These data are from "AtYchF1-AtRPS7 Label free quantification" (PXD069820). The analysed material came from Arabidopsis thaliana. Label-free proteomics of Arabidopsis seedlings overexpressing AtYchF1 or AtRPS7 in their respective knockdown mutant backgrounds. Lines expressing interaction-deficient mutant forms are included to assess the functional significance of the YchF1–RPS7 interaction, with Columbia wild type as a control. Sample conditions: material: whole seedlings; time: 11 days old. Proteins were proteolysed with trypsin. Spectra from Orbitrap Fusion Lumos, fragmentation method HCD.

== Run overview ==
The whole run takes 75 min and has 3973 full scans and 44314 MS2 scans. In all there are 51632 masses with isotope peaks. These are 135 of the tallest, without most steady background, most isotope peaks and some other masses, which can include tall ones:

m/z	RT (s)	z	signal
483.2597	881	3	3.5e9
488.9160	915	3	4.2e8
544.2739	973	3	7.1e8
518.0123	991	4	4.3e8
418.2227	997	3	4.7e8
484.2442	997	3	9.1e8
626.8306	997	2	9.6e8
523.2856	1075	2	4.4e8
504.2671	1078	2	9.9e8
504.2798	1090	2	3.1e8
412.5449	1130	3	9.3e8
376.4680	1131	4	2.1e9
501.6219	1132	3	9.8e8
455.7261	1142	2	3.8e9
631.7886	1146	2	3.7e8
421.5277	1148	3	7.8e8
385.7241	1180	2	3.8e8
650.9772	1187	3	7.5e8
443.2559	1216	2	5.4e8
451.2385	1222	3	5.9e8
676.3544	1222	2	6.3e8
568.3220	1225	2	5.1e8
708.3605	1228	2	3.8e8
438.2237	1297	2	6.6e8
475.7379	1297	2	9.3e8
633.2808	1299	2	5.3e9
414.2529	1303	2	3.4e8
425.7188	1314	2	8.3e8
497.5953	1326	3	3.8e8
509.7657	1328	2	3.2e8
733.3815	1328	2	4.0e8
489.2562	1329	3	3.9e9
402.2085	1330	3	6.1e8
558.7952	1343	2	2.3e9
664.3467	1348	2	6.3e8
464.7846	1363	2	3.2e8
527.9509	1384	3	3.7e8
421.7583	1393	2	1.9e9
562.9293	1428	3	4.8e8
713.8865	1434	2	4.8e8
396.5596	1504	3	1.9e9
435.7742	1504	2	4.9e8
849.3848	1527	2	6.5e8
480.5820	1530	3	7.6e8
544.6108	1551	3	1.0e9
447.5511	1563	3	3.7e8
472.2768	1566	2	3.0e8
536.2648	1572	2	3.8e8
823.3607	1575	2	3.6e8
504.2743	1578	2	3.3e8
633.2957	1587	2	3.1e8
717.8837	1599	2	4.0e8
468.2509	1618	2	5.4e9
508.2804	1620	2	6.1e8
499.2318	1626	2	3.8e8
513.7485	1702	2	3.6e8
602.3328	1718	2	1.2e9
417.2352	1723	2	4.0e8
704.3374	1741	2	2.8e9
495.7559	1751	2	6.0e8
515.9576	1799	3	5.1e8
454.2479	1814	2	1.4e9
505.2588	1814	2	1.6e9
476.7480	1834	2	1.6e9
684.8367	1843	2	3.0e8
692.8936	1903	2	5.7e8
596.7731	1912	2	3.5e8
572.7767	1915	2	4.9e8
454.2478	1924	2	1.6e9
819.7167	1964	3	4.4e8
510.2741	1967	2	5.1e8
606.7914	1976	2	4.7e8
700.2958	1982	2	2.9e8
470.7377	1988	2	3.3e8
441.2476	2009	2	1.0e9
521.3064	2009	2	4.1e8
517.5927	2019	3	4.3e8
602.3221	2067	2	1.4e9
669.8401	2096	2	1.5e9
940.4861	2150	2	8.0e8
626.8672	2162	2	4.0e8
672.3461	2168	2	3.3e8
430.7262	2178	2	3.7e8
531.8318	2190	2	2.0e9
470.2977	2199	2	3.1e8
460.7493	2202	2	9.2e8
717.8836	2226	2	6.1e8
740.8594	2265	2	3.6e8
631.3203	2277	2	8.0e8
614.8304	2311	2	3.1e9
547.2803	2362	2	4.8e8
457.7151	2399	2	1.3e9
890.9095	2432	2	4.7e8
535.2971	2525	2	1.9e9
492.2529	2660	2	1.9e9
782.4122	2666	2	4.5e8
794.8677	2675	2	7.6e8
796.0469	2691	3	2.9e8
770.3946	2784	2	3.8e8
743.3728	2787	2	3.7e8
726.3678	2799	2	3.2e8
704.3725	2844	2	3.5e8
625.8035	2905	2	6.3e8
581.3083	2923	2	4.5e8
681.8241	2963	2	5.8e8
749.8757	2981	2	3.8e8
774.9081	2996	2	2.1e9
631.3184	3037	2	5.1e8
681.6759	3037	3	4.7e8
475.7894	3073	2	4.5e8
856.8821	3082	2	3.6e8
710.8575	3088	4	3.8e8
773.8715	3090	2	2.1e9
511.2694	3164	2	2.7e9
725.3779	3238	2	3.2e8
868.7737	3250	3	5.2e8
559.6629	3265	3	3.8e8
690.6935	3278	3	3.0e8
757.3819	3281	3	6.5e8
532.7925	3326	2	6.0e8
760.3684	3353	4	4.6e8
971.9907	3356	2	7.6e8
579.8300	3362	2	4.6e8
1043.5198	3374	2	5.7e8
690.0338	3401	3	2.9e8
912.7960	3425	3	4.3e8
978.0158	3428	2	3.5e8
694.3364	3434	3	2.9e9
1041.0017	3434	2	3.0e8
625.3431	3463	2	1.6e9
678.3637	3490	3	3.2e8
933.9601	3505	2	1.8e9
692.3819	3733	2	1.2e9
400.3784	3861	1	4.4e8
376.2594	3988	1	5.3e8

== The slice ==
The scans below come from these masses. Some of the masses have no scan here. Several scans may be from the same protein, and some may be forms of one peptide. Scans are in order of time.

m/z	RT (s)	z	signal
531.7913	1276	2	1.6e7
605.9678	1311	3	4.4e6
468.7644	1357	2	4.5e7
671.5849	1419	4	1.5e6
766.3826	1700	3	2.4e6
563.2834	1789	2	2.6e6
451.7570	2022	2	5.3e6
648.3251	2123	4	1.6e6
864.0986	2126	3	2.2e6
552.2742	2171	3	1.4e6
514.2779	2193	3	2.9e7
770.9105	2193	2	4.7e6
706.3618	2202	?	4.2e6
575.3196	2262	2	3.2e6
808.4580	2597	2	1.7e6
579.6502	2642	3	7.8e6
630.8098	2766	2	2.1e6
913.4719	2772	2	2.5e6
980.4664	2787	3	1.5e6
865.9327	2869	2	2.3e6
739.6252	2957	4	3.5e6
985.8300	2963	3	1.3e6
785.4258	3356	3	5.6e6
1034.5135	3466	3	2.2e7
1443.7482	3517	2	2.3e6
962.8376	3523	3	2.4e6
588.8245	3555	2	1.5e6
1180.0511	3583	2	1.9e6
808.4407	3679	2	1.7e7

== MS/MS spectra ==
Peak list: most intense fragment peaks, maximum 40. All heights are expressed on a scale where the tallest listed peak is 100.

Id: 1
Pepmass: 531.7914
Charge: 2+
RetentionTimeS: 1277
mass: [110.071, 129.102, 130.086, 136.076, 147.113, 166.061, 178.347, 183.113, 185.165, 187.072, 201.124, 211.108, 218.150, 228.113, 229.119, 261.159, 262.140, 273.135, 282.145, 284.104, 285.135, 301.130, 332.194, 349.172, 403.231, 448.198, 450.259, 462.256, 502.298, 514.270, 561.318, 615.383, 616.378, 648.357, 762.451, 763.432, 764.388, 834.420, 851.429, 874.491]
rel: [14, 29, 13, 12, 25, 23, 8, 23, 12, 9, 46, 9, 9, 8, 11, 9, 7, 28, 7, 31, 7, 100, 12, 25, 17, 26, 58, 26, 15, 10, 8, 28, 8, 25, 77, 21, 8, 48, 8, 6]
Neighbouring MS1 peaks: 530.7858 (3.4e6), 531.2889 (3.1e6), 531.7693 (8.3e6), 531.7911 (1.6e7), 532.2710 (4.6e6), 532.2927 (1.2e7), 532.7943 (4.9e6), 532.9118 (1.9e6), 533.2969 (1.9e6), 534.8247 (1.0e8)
What each peak is: 147.113: y1, 218.150: y2, 332.194: y3, 403.231: y4, 502.298: y5, 615.383: y6, 762.451: y7, 450.259: y8++, 301.130: b2, 448.198: b3, 129.102: y1-H2O, 130.086: y1-NH3, 201.124: y2-NH3, 273.135: a2, 261.159: internal-FL, 285.135: internal-HF, 110.071: Imm-H, 136.076: Imm-Y
Candidate: YHFLVANAK
Estimated confidence: 99%
Likely also present: EVADSVLSDK [z=2] - 229.119: b2, 262.140: y2, 349.172: y3, 462.256: y4, 648.357: y6, 834.420: y8

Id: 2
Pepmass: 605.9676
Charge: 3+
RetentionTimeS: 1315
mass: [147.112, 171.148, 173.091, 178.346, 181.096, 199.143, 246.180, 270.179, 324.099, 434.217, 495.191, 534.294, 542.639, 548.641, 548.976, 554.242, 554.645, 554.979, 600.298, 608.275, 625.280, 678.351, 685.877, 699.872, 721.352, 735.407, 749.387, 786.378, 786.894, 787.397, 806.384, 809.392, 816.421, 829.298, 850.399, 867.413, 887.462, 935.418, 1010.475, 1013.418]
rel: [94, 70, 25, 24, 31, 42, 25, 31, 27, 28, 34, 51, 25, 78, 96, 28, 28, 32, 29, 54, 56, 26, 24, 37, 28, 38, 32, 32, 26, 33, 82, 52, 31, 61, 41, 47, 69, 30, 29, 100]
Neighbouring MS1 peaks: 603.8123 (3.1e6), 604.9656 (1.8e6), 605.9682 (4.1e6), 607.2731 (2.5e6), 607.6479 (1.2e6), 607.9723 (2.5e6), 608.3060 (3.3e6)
What each peak is: 147.112: y1, 554.242: y4, 625.280: y5, 867.413: y7, 786.894: y13++, 495.191: b4, 608.275: b5, 721.352: b6, 850.399: b7, 787.397: y13++ 13C
Candidate: DQHNILEVNKADYEK
Estimated confidence: 99%

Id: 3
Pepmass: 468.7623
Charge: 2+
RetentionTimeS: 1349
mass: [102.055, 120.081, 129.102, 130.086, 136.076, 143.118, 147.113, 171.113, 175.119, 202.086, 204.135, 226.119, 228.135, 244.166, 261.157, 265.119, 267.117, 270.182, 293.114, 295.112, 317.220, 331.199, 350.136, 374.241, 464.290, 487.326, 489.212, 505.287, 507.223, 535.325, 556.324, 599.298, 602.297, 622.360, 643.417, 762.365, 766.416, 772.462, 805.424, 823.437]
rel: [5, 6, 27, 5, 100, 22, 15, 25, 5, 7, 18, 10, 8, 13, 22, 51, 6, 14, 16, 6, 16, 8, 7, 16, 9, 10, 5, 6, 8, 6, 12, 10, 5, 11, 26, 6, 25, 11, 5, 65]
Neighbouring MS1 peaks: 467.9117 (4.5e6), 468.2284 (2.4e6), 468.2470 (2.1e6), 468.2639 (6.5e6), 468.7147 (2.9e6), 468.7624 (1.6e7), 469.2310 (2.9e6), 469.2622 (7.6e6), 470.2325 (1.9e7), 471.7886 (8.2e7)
What each peak is: 147.113: y1, 204.135: y2, 317.220: y3, 464.290: y4, 535.325: y5, 622.360: y6, 766.416: y8, 823.437: y9, 171.113: b2, 228.135: b3, 129.102: y1-H2O, 130.086: y1-NH3, 805.424: y9-H2O, 602.297: b7-H2O, 143.118: a2, 120.081: Imm-F
Candidate: LGGSSAFIGK
Estimated confidence: 99%
Likely also present: YEGVILNK [z=2] - 261.157: y2, 293.114: b2, 350.136: b3, 374.241: y3, 487.326: y4, 643.417: y6, 772.462: y7

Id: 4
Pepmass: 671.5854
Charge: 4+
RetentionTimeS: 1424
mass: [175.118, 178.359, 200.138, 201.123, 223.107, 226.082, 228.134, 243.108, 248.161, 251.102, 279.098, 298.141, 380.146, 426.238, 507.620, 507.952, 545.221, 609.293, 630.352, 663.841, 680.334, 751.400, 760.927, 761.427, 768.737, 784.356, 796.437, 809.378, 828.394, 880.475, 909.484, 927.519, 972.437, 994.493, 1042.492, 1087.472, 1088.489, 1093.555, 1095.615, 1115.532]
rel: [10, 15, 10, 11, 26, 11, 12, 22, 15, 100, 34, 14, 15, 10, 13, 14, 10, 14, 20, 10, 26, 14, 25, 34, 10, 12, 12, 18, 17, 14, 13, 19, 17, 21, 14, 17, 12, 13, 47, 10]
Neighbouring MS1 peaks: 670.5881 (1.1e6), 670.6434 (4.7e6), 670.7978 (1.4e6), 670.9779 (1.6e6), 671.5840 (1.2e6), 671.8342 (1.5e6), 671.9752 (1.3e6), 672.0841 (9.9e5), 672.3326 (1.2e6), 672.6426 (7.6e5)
What each peak is: 630.352: y5, 927.519: y8, 1095.615: y10, 760.927: y14++, 507.620: y14+++, 796.437: y15++, 880.475: y17++, 768.737: y23+++, 279.098: b2, 380.146: b3, 251.102: a2, 200.138: internal-AK, 201.123: internal-SL, 298.141: internal-APE, 426.238: internal-PEAK, 545.221: internal-PSSDTG, 507.952: y14+++ 13C, 761.427: y14++ 13C
Candidate: DYTPSSDTGPAAPEAKPAPSLPKEEK
Estimated confidence: 90%

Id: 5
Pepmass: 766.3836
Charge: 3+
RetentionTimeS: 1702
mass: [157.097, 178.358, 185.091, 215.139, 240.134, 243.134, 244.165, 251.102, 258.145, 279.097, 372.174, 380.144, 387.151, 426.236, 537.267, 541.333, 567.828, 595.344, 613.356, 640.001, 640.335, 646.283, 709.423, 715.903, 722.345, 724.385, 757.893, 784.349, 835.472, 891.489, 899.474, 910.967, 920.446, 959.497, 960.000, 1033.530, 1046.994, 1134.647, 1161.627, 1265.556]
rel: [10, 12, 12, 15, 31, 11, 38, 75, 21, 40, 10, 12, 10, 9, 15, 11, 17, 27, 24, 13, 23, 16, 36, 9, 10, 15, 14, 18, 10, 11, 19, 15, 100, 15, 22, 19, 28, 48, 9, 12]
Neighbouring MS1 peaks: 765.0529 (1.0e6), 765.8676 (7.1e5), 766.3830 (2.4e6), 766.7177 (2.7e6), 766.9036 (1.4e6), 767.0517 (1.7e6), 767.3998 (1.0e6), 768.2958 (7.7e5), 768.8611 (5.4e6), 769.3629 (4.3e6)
Against scan 4, this peptide measures about 386.18 Da lighter. Recurring here: that scan's b2 and b3. Moved by the same mass, divided by the ion's charge: scan 4's y5 to 244.165 (y2 here), y8 to 541.333 (y5 here), y10 to 709.423 (y7 here), y14++ to 567.828 (y11++ here), y23+++ to 640.001 (y20+++ here).
What each peak is: 244.165: y2, 541.333: y5, 709.423: y7, 1134.647: y11, 567.828: y11++, 715.903: y15++, 910.967: y19++, 959.497: y20++, 640.001: y20+++, 279.097: b2, 380.144: b3, 595.344: y6-NH3, 251.102: a2, 240.134: internal-PAA, 387.151: internal-PSSD, 426.236: internal-PEAK, 640.335: y20+++ 13C, 960.000: y20++ 13C
Candidate: DYTPSSDTGPAAPEAKPAPSLPK
Estimated confidence: 90%
Likely also present: ELEKLPTANFDQK [z=2] - 243.134: b2, 372.174: b3, 537.267: y4, 613.356: b5, 722.345: y6, 920.446: y8, 1033.530: y9, 1161.627: y10

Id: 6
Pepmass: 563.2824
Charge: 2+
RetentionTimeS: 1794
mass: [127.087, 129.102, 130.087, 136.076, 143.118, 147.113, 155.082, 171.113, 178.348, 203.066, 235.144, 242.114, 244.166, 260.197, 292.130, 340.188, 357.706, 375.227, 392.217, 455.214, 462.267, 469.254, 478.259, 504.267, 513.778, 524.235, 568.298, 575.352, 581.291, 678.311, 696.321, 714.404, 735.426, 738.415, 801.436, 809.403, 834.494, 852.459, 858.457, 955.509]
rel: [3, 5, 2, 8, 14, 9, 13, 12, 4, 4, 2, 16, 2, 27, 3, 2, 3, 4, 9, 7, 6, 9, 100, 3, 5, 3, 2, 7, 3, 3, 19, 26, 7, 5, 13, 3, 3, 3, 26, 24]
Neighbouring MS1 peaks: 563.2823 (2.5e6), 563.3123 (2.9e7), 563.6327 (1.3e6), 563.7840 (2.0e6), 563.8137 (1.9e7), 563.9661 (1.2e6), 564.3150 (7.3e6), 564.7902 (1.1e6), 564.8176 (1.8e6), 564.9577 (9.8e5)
What each peak is: 462.267: y4, 575.352: y5, 738.415: y6, 852.459: y7, 203.066: b2, 136.076: Imm-Y
Candidate: SDANYLSSLR
Estimated confidence: 90%
Likely also present: VAPGSPLEDIK [z=2] - 147.113: y1, 171.113: b2, 260.197: y2, 375.227: y3, 504.267: y4, 714.404: y6, 801.436: y7, 858.457: y8, 955.509: y9

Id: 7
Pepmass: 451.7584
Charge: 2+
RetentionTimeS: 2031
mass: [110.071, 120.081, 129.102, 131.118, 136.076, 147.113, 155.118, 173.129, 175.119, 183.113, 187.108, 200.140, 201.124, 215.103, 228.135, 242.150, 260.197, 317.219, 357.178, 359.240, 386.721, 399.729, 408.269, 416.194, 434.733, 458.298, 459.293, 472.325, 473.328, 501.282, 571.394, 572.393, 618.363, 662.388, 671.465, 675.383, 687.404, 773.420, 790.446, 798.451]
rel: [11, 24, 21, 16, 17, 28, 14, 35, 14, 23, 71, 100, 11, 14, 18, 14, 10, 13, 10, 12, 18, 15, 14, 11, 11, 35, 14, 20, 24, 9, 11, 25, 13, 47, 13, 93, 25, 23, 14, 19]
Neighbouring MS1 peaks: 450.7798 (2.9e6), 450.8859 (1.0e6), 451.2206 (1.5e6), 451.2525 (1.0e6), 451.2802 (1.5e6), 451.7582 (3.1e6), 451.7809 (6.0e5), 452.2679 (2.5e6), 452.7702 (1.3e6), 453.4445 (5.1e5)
What each peak is: 147.113: y1, 260.197: y2, 317.219: y3, 618.363: y6, 675.383: y7, 228.135: b2, 129.102: y1-H2O, 200.140: a2, 120.081: Imm-F
Candidate: NLGGPFGIK
Estimated confidence: 99%

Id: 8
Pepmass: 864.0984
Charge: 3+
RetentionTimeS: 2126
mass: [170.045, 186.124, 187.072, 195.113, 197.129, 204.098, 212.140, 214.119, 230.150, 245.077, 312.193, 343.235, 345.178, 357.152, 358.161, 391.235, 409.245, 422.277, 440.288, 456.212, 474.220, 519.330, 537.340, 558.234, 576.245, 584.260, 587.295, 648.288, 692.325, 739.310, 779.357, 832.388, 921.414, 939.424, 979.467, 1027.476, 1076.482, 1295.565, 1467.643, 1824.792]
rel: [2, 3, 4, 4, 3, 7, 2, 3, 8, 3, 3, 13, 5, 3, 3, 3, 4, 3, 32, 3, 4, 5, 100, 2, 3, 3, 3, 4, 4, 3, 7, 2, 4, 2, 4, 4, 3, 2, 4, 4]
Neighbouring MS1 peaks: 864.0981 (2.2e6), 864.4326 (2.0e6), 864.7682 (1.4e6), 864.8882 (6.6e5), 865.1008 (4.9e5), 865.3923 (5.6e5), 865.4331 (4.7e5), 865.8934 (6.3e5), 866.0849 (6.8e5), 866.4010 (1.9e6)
What each peak is: 343.235: y3, 440.288: y4, 537.340: y5, 230.150: b2, 345.178: b3, 474.220: b4, 1027.476: b18++, 422.277: y4-H2O, 212.140: b2-H2O, 456.212: b4-H2O, 186.124: internal-GK, 195.113: internal-PP, 197.129: internal-PV, 245.077: internal-DE, 358.161: internal-DEL, 391.235: internal-PPPV
Candidate: TKDELTEEESLSGKDYLDPPPVK
Estimated confidence: 90%

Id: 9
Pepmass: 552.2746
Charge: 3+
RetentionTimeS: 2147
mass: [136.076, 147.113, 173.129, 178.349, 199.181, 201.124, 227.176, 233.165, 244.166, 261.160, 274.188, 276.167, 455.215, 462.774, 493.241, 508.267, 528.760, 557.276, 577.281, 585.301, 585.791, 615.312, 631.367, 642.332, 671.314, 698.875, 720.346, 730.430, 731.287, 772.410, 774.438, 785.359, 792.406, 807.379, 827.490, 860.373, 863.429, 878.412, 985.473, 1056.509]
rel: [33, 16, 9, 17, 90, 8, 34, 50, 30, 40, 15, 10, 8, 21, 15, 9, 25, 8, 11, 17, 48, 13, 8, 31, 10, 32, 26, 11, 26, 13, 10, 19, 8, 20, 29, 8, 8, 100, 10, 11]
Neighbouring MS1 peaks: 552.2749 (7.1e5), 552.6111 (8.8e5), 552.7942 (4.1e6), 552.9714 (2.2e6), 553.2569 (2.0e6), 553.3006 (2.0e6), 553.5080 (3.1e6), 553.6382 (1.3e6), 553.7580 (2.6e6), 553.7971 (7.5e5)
What each peak is: 147.113: y1, 631.367: y5, 730.430: y6, 827.490: y7, 462.774: y8++, 731.287: b7
Candidate: DKEAGDDPPVEEILK
Estimated confidence: 75%

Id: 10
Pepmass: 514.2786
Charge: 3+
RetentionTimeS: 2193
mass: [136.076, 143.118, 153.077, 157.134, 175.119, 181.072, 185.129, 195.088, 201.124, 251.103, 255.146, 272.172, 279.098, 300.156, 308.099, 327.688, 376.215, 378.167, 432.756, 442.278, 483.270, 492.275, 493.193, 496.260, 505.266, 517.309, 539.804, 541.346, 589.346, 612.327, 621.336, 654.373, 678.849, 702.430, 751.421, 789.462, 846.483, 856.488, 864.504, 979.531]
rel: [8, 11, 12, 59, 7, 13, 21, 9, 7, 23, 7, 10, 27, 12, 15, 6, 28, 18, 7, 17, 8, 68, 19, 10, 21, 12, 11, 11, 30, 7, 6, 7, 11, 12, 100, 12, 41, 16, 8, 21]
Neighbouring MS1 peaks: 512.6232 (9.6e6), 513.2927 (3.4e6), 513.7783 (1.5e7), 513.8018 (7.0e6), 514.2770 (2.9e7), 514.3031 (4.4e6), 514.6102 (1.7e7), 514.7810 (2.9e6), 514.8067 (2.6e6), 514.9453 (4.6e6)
What each peak is: 175.119: y1, 517.309: y4, 654.373: y5, 327.688: y5++, 751.421: y6, 376.215: y6++, 864.504: y7, 432.756: y7++, 979.531: y8, 539.804: y9++, 621.336: y10++, 678.849: y11++, 185.129: b2, 300.156: b3, 612.327: y10-H2O++, 157.134: a2, 251.103: internal-DY-CO, 279.098: internal-DY, 378.167: internal-DYV, 493.193: internal-DYVD, 136.076: Imm-Y
Candidate: ALDYVDIPHTQIR
Estimated confidence: 99%

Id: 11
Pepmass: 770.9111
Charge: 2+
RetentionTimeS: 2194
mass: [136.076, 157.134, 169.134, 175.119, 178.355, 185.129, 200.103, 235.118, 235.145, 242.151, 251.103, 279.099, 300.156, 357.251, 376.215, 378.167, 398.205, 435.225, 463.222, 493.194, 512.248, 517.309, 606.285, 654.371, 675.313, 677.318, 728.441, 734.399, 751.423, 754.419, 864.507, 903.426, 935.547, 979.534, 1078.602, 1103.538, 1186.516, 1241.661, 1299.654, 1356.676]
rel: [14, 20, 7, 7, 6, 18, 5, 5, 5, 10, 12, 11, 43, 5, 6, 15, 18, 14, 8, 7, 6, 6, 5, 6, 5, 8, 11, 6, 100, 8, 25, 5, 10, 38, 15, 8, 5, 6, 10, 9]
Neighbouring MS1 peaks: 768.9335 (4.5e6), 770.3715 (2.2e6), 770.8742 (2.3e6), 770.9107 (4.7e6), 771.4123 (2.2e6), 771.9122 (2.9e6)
Same neutral mass as scan 10, at another charge and at about the same time. Recurring here: that scan's b3, y1, y4, y5, y6, y6++, y7 and y8.
What each peak is: 175.119: y1, 517.309: y4, 654.371: y5, 751.423: y6, 376.215: y6++, 864.507: y7, 979.534: y8, 1078.602: y9, 1241.661: y10, 185.129: b2, 300.156: b3, 463.222: b4, 677.318: b6, 734.399: y6-NH3, 157.134: a2, 435.225: a4, 235.118: internal-PH, 242.151: internal-QI, 251.103: internal-DY-CO, 279.099: internal-DY, 378.167: internal-DYV, 493.194: internal-DYVD, 136.076: Imm-Y
Candidate: ALDYVDIPHTQIR
Estimated confidence: 99%

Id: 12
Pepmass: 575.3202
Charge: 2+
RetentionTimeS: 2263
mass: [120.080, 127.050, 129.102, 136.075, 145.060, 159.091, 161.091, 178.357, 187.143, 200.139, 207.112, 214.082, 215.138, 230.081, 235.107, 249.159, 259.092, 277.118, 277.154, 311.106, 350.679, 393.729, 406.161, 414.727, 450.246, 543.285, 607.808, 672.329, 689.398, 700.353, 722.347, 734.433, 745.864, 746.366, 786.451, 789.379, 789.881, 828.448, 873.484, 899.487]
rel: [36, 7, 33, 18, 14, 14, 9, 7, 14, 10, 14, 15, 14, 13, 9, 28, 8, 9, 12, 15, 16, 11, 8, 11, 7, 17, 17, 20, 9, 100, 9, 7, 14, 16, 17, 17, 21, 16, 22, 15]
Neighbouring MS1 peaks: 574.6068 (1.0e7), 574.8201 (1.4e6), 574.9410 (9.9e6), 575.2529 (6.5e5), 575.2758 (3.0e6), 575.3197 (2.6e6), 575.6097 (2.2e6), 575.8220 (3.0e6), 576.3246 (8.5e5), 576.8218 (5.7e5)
What each peak is: 689.398: y6, 786.451: y7, 393.729: y7++, 873.484: y8, 277.154: b2, 129.102: y1-H2O, 249.159: a2, 120.080: Imm-F, 136.075: Imm-Y
Candidate: YISPGPIQFK
Estimated confidence: 90%

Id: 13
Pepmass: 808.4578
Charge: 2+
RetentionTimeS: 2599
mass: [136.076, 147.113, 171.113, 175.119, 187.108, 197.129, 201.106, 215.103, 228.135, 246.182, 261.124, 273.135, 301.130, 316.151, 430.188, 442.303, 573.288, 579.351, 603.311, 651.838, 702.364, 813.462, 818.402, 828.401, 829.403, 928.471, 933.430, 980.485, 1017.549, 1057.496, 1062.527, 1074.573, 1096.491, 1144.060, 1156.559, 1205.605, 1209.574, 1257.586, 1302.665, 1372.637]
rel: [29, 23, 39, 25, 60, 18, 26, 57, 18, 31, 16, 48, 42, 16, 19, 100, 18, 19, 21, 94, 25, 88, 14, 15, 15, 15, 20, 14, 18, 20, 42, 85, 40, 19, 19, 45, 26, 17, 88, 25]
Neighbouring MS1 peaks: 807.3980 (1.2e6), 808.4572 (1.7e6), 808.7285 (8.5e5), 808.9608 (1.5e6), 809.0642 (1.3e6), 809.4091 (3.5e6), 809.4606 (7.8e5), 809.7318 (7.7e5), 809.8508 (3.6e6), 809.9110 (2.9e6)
What each peak is: 147.113: y1, 246.182: y2, 442.303: y4, 171.113: b2, 136.076: Imm-Y
Candidate: VAVQTENGLYVPVVK
Estimated confidence: 45%

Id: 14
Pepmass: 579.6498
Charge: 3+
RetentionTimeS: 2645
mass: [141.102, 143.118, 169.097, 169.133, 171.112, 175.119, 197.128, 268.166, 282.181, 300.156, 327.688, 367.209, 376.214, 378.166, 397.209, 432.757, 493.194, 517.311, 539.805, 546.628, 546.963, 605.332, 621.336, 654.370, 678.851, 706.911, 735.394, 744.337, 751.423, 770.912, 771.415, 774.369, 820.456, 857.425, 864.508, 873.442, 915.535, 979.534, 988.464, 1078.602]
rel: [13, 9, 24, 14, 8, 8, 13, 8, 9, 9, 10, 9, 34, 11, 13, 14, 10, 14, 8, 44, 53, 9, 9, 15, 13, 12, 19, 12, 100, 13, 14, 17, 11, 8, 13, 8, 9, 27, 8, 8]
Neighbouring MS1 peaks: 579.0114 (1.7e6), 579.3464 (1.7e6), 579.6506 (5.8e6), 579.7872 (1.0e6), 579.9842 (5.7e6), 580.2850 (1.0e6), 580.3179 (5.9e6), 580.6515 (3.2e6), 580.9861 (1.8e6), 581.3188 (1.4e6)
Against scan 10, the neutral mass is about 196.11 Da heavier. Shared peaks include scan 10's y6, y6++, y7, y7++, y8, y9++, y10++ and y11++.
What each peak is: 175.119: y1, 517.311: y4, 654.370: y5, 327.688: y5++, 751.423: y6, 376.214: y6++, 864.508: y7, 432.757: y7++, 979.534: y8, 1078.602: y9, 539.805: y9++, 621.336: y10++, 678.851: y11++, 735.394: y12++, 770.912: y13++, 546.628: y14+++, 197.128: b2, 268.166: b3, 873.442: b8, 367.209: y6-H2O++, 169.133: a2, 141.102: internal-PA-CO, 169.097: internal-PA, 282.181: internal-PAL, 300.156: internal-ALD, 378.166: internal-DYV, 397.209: internal-PALD, 493.194: internal-DYVD, 546.963: y14+++ 13C, 771.415: y13++ 13C
Candidate: VPALDYVDIPHTQIR
Estimated confidence: 99%

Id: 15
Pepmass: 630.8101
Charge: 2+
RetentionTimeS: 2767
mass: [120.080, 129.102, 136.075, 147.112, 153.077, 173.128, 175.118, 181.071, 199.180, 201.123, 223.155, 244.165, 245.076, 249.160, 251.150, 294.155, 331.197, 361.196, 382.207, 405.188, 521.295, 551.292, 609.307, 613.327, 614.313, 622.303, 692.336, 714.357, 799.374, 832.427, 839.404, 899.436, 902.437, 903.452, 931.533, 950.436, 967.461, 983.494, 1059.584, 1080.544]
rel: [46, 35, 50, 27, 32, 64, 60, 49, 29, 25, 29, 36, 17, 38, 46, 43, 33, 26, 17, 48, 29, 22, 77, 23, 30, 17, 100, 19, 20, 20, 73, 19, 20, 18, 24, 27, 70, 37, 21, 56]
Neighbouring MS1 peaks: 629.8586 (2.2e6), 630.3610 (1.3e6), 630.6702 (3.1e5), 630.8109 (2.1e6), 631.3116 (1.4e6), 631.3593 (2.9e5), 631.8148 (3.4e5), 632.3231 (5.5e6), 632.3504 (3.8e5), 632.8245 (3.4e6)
What each peak is: 175.118: y1, 692.336: y6, 839.404: y7, 967.461: y8, 1080.544: y9, 181.071: b1, 294.155: b2, 950.436: y8-NH3, 405.188: b3-NH3, 153.077: a1, 120.080: Imm-F
Candidate: (+43.01)-HLQFPSFADR
Estimated confidence: 85%

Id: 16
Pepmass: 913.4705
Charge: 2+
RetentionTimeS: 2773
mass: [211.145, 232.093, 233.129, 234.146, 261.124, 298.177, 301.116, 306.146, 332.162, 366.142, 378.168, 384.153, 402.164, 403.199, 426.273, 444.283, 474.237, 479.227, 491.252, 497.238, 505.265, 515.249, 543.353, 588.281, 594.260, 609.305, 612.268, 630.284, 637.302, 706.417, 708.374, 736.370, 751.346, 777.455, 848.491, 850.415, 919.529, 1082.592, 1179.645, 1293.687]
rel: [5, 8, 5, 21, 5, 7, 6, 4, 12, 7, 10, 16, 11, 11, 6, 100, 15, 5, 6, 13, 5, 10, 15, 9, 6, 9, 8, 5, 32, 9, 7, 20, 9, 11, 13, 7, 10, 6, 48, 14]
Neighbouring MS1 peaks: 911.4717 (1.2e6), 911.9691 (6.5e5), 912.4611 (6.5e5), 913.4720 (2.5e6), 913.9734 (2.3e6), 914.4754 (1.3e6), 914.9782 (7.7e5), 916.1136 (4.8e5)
What each peak is: 234.146: y2, 444.283: y4, 543.353: y5, 706.417: y6, 777.455: y7, 848.491: y8, 919.529: y9, 1082.592: y10, 1179.645: y11, 1293.687: y12, 232.093: b3, 426.273: y4-H2O, 301.116: b4-H2O, 402.164: b5-H2O, 515.249: b6-H2O, 211.145: internal-PL, 233.129: internal-PY-CO, 261.124: internal-PY, 298.177: internal-PLS, 306.146: internal-YAA, 332.162: internal-PYA, 403.199: internal-PYAA, 474.237: internal-PYAAA, 637.302: internal-PYAAAY
Candidate: SGSSTLNPYAAAYVPLSK
Estimated confidence: 99%

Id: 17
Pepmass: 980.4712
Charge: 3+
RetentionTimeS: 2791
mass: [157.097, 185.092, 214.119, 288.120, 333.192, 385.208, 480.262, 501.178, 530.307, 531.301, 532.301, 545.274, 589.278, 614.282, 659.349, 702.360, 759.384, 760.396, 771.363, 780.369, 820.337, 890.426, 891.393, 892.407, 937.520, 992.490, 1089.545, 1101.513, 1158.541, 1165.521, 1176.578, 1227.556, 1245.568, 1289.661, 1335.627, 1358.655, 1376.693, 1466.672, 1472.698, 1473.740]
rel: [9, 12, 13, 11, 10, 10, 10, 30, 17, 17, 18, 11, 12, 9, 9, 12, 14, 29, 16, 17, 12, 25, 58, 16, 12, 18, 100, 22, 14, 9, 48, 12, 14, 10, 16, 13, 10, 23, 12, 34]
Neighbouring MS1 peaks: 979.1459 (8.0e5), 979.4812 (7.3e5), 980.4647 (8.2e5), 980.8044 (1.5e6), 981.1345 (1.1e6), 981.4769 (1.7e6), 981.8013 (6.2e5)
What each peak is: 530.307: y5, 659.349: y6, 760.396: y7, 992.490: y9, 1089.545: y10, 545.274: y10++, 1176.578: y11, 1289.661: y12, 1376.693: y13, 1473.740: y14, 771.363: b8, 1165.521: b11, 1335.627: b13, 1466.672: b14, 157.097: internal-PS-CO, 185.092: internal-PS, 288.120: internal-TEG, 385.208: internal-PSLS, 589.278: internal-PPHQE, 702.360: internal-PPHQEI
Candidate: SSSSDLPPHQEIGMPSLSPTMTEGNIAR
Estimated confidence: 90%

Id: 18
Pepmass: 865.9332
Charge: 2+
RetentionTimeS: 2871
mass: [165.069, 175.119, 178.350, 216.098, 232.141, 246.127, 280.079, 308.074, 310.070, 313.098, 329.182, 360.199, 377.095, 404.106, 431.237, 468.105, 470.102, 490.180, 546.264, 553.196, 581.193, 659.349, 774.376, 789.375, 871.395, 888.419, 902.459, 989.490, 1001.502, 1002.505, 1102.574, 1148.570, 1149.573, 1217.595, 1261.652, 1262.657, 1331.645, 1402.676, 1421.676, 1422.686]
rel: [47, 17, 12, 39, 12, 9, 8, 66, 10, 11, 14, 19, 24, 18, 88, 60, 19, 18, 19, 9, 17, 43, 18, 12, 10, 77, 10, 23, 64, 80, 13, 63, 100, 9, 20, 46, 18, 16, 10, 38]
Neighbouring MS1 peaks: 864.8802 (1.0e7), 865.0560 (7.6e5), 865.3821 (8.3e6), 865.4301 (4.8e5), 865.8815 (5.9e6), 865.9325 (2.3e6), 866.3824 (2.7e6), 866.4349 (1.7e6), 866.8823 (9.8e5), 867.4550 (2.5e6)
What each peak is: 175.119: y1, 789.375: y6, 902.459: y7, 989.490: y8, 1102.574: y9, 1217.595: y10, 1331.645: y11, 1402.676: y12, 216.098: b2, 329.182: b3
Candidate: SQLANDLSLLQDEER
Estimated confidence: 90%

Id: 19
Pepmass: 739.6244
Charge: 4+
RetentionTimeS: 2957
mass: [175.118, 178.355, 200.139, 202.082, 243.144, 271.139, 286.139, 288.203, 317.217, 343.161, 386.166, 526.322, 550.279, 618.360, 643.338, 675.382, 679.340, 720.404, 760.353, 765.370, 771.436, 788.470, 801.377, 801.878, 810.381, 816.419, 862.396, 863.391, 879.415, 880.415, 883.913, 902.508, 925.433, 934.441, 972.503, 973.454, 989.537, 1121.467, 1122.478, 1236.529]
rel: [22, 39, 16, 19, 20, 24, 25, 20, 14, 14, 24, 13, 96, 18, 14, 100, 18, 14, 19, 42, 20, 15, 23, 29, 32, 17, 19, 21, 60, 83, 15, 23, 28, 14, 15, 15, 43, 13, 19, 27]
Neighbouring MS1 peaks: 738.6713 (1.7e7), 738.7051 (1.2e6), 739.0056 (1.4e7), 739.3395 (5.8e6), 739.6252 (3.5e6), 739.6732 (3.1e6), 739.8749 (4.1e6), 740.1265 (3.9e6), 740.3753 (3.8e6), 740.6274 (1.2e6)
Against scan 7, the neutral mass is about 2052.97 Da heavier. Recurring here: that scan's y3, y6 and y7.
What each peak is: 317.217: y3, 618.360: y6, 675.382: y7, 788.470: y8, 902.508: y9, 989.537: y10, 200.139: b2, 643.338: b6, 771.436: b7, 810.381: b15++, 883.913: b16++, 934.441: b17++, 880.415: b25+++, 972.503: y10-NH3, 801.377: b15-H2O++, 925.433: b17-H2O++, 202.082: internal-NS, 801.878: b15-H2O++ 13C
Candidate: AKENSLKPEDYEGGTFTVSNLGGPFGIK
Estimated confidence: 90%

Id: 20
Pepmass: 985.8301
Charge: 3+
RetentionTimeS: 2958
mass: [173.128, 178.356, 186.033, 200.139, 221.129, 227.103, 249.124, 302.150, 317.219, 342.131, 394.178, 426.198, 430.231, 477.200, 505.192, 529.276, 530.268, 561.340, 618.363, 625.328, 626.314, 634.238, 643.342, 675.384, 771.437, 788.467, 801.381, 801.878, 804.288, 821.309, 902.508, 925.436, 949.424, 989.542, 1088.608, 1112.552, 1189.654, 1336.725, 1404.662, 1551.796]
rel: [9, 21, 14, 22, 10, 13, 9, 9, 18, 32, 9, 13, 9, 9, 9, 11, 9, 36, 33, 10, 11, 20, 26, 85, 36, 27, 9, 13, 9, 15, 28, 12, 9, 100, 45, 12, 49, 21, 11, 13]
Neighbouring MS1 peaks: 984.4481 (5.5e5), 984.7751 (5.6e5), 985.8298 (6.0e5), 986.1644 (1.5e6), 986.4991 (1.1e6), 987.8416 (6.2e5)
Same neutral mass as scan 19, in a different charge state and at about the same time. Recurring here: that scan's b6, b7, y3, y6, y7, y8, y9 and y10.
What each peak is: 317.219: y3, 561.340: y5, 618.363: y6, 675.384: y7, 788.467: y8, 902.508: y9, 989.542: y10, 1088.608: y11, 1189.654: y12, 1336.725: y13, 200.139: b2, 643.342: b6, 771.437: b7, 1112.552: b10, 1404.662: b12, 426.198: b4-NH3, 625.328: b6-H2O, 626.314: b6-NH3, 801.381: b15-H2O++, 925.436: b17-H2O++, 221.129: internal-TF-CO, 227.103: internal-PE, 249.124: internal-TF, 302.150: internal-GPF, 342.131: internal-PED, 505.192: internal-PEDY, 634.238: internal-PEDYE, 801.878: b15-H2O++ 13C
Candidate: AKENSLKPEDYEGGTFTVSNLGGPFGIK
Estimated confidence: 99%

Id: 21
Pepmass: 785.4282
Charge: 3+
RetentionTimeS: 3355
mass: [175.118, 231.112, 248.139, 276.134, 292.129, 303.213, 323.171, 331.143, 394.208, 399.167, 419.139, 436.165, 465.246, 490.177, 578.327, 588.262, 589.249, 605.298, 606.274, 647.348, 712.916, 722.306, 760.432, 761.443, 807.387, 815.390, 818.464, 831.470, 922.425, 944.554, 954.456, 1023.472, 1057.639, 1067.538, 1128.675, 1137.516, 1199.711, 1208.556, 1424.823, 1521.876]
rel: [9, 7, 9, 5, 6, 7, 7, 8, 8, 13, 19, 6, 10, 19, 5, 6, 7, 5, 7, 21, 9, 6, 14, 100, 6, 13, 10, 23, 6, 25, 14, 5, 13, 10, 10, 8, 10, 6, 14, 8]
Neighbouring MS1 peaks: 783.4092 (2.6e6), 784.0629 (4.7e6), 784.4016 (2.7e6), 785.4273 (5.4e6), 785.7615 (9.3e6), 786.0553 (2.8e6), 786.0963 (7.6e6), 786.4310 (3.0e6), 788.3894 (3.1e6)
What each peak is: 175.118: y1, 303.213: y2, 647.348: y6, 760.432: y7, 831.470: y8, 944.554: y9, 1057.639: y10, 1128.675: y11, 1199.711: y12, 1424.823: y14, 712.916: y14++, 1521.876: y15, 761.443: y15++, 818.464: y16++, 276.134: b2, 436.165: b3, 606.274: b5, 419.139: b3-NH3, 490.177: b4-NH3, 588.262: b5-H2O, 589.249: b5-NH3, 815.390: b7-H2O, 248.139: a2, 323.171: internal-PPQ, 331.143: internal-C(+57.02)AV, 394.208: internal-PPQA, 465.246: internal-PPQAA, 578.327: internal-PPQAAI
Candidate: QFC(+57.02)AVINPPQAAILAIGSAEKR
Estimated confidence: 99%

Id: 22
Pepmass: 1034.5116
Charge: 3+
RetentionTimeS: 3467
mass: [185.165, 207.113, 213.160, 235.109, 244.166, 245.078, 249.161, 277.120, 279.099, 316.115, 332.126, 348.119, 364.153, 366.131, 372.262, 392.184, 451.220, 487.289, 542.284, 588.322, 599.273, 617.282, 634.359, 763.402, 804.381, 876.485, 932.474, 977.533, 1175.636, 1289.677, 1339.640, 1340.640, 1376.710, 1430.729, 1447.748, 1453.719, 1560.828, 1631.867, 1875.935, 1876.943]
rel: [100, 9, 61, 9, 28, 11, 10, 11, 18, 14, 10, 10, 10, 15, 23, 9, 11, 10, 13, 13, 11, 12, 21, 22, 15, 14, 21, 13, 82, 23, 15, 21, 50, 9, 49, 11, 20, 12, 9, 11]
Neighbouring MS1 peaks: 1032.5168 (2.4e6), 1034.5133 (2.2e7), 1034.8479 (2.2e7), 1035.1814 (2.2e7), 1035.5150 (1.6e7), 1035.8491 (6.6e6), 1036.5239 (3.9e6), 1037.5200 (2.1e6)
What each peak is: 244.166: y2, 372.262: y3, 487.289: y4, 634.359: y5, 763.402: y6, 876.485: y7, 977.533: y8, 1175.636: y10, 588.322: y10++, 1289.677: y11, 1376.710: y12, 1447.748: y13, 1560.828: y14, 1631.867: y15, 1875.935: y17, 213.160: b2, 1430.729: y13-NH3, 185.165: a2, 207.113: internal-SF-CO, 235.109: internal-SF, 245.078: internal-DE, 277.120: internal-FE, 279.099: internal-YD, 316.115: internal-DEA, 348.119: internal-YDS-H2O, 364.153: internal-SFE, 366.131: internal-YDS, 392.184: internal-LYD, 542.284: internal-PTTLE, 1876.943: y17 13C
Candidate: VLYDSFEATSLDEALASNPTTLEFDKPK
Estimated confidence: 99%

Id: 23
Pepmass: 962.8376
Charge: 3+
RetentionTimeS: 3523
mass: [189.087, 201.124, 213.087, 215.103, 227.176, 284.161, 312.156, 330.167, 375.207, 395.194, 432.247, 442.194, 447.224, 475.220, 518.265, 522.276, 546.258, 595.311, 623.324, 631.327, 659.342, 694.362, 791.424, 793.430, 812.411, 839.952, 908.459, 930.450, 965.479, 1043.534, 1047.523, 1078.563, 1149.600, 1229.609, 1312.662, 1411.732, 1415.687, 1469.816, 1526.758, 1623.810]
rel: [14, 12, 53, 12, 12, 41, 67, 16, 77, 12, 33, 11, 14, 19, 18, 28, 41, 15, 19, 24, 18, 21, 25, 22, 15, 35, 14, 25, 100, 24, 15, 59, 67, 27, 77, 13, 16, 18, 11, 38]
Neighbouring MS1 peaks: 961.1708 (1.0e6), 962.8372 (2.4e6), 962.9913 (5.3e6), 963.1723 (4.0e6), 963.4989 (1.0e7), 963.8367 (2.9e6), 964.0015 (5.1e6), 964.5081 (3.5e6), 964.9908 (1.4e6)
What each peak is: 1047.523: y9, 791.424: y14++, 839.952: y15++, 201.124: b2, 330.167: b3, 312.156: b3-H2O
Candidate: SLEVQPQSEPLPPPVQLGEITEEELK
Estimated confidence: 60%
Likely also present: TSLPDVYAIGDVATFPMK [z=2] - 189.087: b2, 375.207: y3, 522.276: y4, 623.324: y5, 694.362: y6, 793.430: y7, 908.459: y8, 965.479: y9, 1078.563: y10, 1149.600: y11, 1312.662: y12, 1411.732: y13, 1526.758: y14, 1623.810: y15

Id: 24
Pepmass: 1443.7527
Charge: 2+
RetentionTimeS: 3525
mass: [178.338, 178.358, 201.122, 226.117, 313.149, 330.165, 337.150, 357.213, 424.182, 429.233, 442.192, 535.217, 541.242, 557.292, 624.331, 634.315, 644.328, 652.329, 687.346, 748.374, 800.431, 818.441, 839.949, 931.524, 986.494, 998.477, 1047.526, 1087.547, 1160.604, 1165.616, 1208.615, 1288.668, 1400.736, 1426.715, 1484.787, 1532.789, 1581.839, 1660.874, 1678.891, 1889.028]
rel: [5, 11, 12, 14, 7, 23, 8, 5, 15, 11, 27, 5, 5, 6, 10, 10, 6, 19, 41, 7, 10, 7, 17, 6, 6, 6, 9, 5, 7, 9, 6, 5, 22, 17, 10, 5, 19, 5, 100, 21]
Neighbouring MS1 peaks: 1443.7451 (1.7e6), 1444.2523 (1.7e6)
What each peak is: 748.374: y6, 1047.526: y9, 1160.604: y10, 1288.668: y11, 1484.787: y13, 1581.839: y14, 1678.891: y15, 839.949: y15++, 1889.028: y17, 1165.616: y21++, 201.122: b2, 330.165: b3, 429.233: b4, 557.292: b5, 998.477: b9, 1208.615: b11, 1660.874: y15-H2O, 226.117: internal-QP, 313.149: internal-PQS, 442.192: internal-PQSE, 624.331: internal-PVQLGE, 652.329: internal-PQSEPL
Candidate: SLEVQPQSEPLPPPVQLGEITEEELK
Estimated confidence: 90%

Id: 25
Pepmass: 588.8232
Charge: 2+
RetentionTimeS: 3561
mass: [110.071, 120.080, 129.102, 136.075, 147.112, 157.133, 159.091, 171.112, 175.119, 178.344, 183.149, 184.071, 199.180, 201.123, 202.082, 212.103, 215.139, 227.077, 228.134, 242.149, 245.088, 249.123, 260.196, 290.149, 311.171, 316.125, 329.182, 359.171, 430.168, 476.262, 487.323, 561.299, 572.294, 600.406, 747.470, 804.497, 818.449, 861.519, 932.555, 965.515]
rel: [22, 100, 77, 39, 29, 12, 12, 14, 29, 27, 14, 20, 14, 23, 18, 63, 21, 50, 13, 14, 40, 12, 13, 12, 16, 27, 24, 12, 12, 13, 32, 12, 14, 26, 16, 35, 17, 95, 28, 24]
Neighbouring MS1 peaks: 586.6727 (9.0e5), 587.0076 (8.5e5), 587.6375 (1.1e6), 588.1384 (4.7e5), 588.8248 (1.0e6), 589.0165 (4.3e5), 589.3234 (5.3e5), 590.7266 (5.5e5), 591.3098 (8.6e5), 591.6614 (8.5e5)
What each peak is: none
Candidate: no confident match

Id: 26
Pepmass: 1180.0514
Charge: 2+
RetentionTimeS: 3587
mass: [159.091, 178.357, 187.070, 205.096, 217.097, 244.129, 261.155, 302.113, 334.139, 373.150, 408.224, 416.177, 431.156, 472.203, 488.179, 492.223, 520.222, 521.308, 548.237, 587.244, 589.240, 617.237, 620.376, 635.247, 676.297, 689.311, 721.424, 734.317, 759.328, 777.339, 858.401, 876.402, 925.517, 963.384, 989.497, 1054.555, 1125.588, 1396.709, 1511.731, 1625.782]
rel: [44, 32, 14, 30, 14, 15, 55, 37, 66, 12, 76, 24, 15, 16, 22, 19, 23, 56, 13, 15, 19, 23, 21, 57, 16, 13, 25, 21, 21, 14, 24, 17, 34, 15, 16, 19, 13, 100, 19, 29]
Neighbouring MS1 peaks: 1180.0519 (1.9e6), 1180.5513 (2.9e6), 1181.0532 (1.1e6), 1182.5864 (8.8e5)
What each peak is: 261.155: y2, 408.224: y3, 521.308: y4, 620.376: y5, 721.424: y6, 925.517: y8, 1054.555: y9, 1125.588: y10, 1396.709: y13, 1511.731: y14, 1625.782: y15, 205.096: b2, 334.139: b3, 520.222: b4, 635.247: b5, 734.317: b6, 963.384: b8, 244.129: y2-NH3, 617.237: b5-H2O, 492.223: a4, 187.070: internal-GE, 302.113: internal-WD, 373.150: internal-GEW, 431.156: internal-EWD, 472.203: internal-PSSAE, 488.179: internal-GEWD, 159.091: Imm-W
Candidate: FGEWDVNDPSSAEGFTVIFNK
Estimated confidence: 99%

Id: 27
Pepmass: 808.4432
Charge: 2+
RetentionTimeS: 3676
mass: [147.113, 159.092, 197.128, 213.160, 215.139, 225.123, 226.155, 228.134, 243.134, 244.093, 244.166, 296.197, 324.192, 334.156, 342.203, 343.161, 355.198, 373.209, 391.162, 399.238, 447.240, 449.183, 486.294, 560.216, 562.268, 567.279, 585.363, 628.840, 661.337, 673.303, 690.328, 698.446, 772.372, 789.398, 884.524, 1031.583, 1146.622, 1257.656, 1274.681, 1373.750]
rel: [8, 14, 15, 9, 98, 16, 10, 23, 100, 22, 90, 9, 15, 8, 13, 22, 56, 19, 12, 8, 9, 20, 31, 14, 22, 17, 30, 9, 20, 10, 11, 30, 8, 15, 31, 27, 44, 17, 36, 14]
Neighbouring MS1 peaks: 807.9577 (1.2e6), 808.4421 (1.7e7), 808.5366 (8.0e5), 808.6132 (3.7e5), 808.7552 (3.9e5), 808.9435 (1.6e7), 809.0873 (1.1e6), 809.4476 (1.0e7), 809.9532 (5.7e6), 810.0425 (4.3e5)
What each peak is: 147.113: y1, 244.166: y2, 373.209: y3, 486.294: y4, 585.363: y5, 698.446: y6, 884.524: y7, 1146.622: y9, 1274.681: y10, 1373.750: y11, 243.134: b2, 342.203: b3, 226.155: y2-H2O, 355.198: y3-H2O, 1257.656: y10-NH3, 628.840: y10-H2O++, 225.123: b2-H2O, 324.192: b3-H2O, 567.279: b5-H2O, 215.139: a2, 213.160: internal-LV, 228.134: internal-VQ, 244.093: internal-QD, 334.156: internal-FW, 343.161: internal-VQD, 391.162: internal-QDF, 399.238: internal-WLV, 447.240: internal-FWL, 449.183: internal-DFW, 562.268: internal-DFWL, 159.092: Imm-W
Candidate: ELVQDFWLVIEPK
Estimated confidence: 99%

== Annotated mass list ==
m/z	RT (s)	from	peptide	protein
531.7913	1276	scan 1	YHFLVANAK	YCF54
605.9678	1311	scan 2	DQHNILEVNKADYEK	ENODL19
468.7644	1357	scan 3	LGGSSAFIGK	At1g66430 (or a close relative)
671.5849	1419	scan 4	DYTPSSDTGPAAPEAKPAPSLPKEEK	At3g13930
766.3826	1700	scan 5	DYTPSSDTGPAAPEAKPAPSLPK	At3g13930
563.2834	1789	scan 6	SDANYLSSLR	PYD2
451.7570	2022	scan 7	NLGGPFGIK	At3g13930 (or a close relative)
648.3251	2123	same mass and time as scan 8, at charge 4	TKDELTEEESLSGKDYLDPPPVK	PIP2-6
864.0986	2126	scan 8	TKDELTEEESLSGKDYLDPPPVK	PIP2-6
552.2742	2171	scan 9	DKEAGDDPPVEEILK (uncertain)	-
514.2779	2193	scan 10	ALDYVDIPHTQIR	At3g13930
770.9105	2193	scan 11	ALDYVDIPHTQIR	At3g13930
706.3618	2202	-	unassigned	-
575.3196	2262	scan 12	YISPGPIQFK	PFP-BETA2
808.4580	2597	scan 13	VAVQTENGLYVPVVK (only a guess)	At3g13930 (or a close relative), if the peptide is right
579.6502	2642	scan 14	VPALDYVDIPHTQIR	At3g13930
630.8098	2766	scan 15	(+43.01)-HLQFPSFADR	hypothetical protein (A0A7G2F3G0) (or a close relative)
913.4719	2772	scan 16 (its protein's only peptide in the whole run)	SGSSTLNPYAAAYVPLSK	CID6 (rests on one peptide)
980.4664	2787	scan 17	SSSSDLPPHQEIGMPSLSPTMTEGNIAR	At3g13930
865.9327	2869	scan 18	SQLANDLSLLQDEER	At1g66430
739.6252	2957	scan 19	AKENSLKPEDYEGGTFTVSNLGGPFGIK	At3g13930 (or a close relative)
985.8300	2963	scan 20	AKENSLKPEDYEGGTFTVSNLGGPFGIK	At3g13930 (or a close relative)
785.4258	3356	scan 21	QFC(+57.02)AVINPPQAAILAIGSAEKR	At3g13930
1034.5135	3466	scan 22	VLYDSFEATSLDEALASNPTTLEFDKPK	YCF54
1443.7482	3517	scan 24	SLEVQPQSEPLPPPVQLGEITEEELK	MSBP2
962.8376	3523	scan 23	SLEVQPQSEPLPPPVQLGEITEEELK (uncertain)	MSBP2, if the peptide is right
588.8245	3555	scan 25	unassigned	-
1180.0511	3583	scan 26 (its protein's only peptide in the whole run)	FGEWDVNDPSSAEGFTVIFNK	RPM1-interacting protein 4 (RIN4) family protein (F4IV84) (rests on one peptide)
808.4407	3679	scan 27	ELVQDFWLVIEPK	YCF54

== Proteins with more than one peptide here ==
- Scans 1, 22 and 27: 3 peptides of Protein YCF54, chloroplastic (YCF54, Q9LVM3). These scans cover residues 76-84, 108-120 and 157-184 of its 211 residues.
- Scans 3 and 18: 2 peptides of Probable fructokinase-6, chloroplastic (At1g66430, Q9C524). These scans cover residues 109-118 and 330-344 of its 384 residues. 1 of the peptides could also come from a close relative.
- Scans 4, 5, 7, 10, 11, 14, 17, 19, 20 and 21: 8 peptides of Dihydrolipoyllysine-residue acetyltransferase component 2 of pyruvate dehydrogenase complex, mitochondrial (At3g13930, Q8RWN9). These scans cover residues 103-130, 198-223, 304-318 and 439-488 of its 539 residues. 2 of the peptides could also come from a close relative. Scan 13 may belong here too.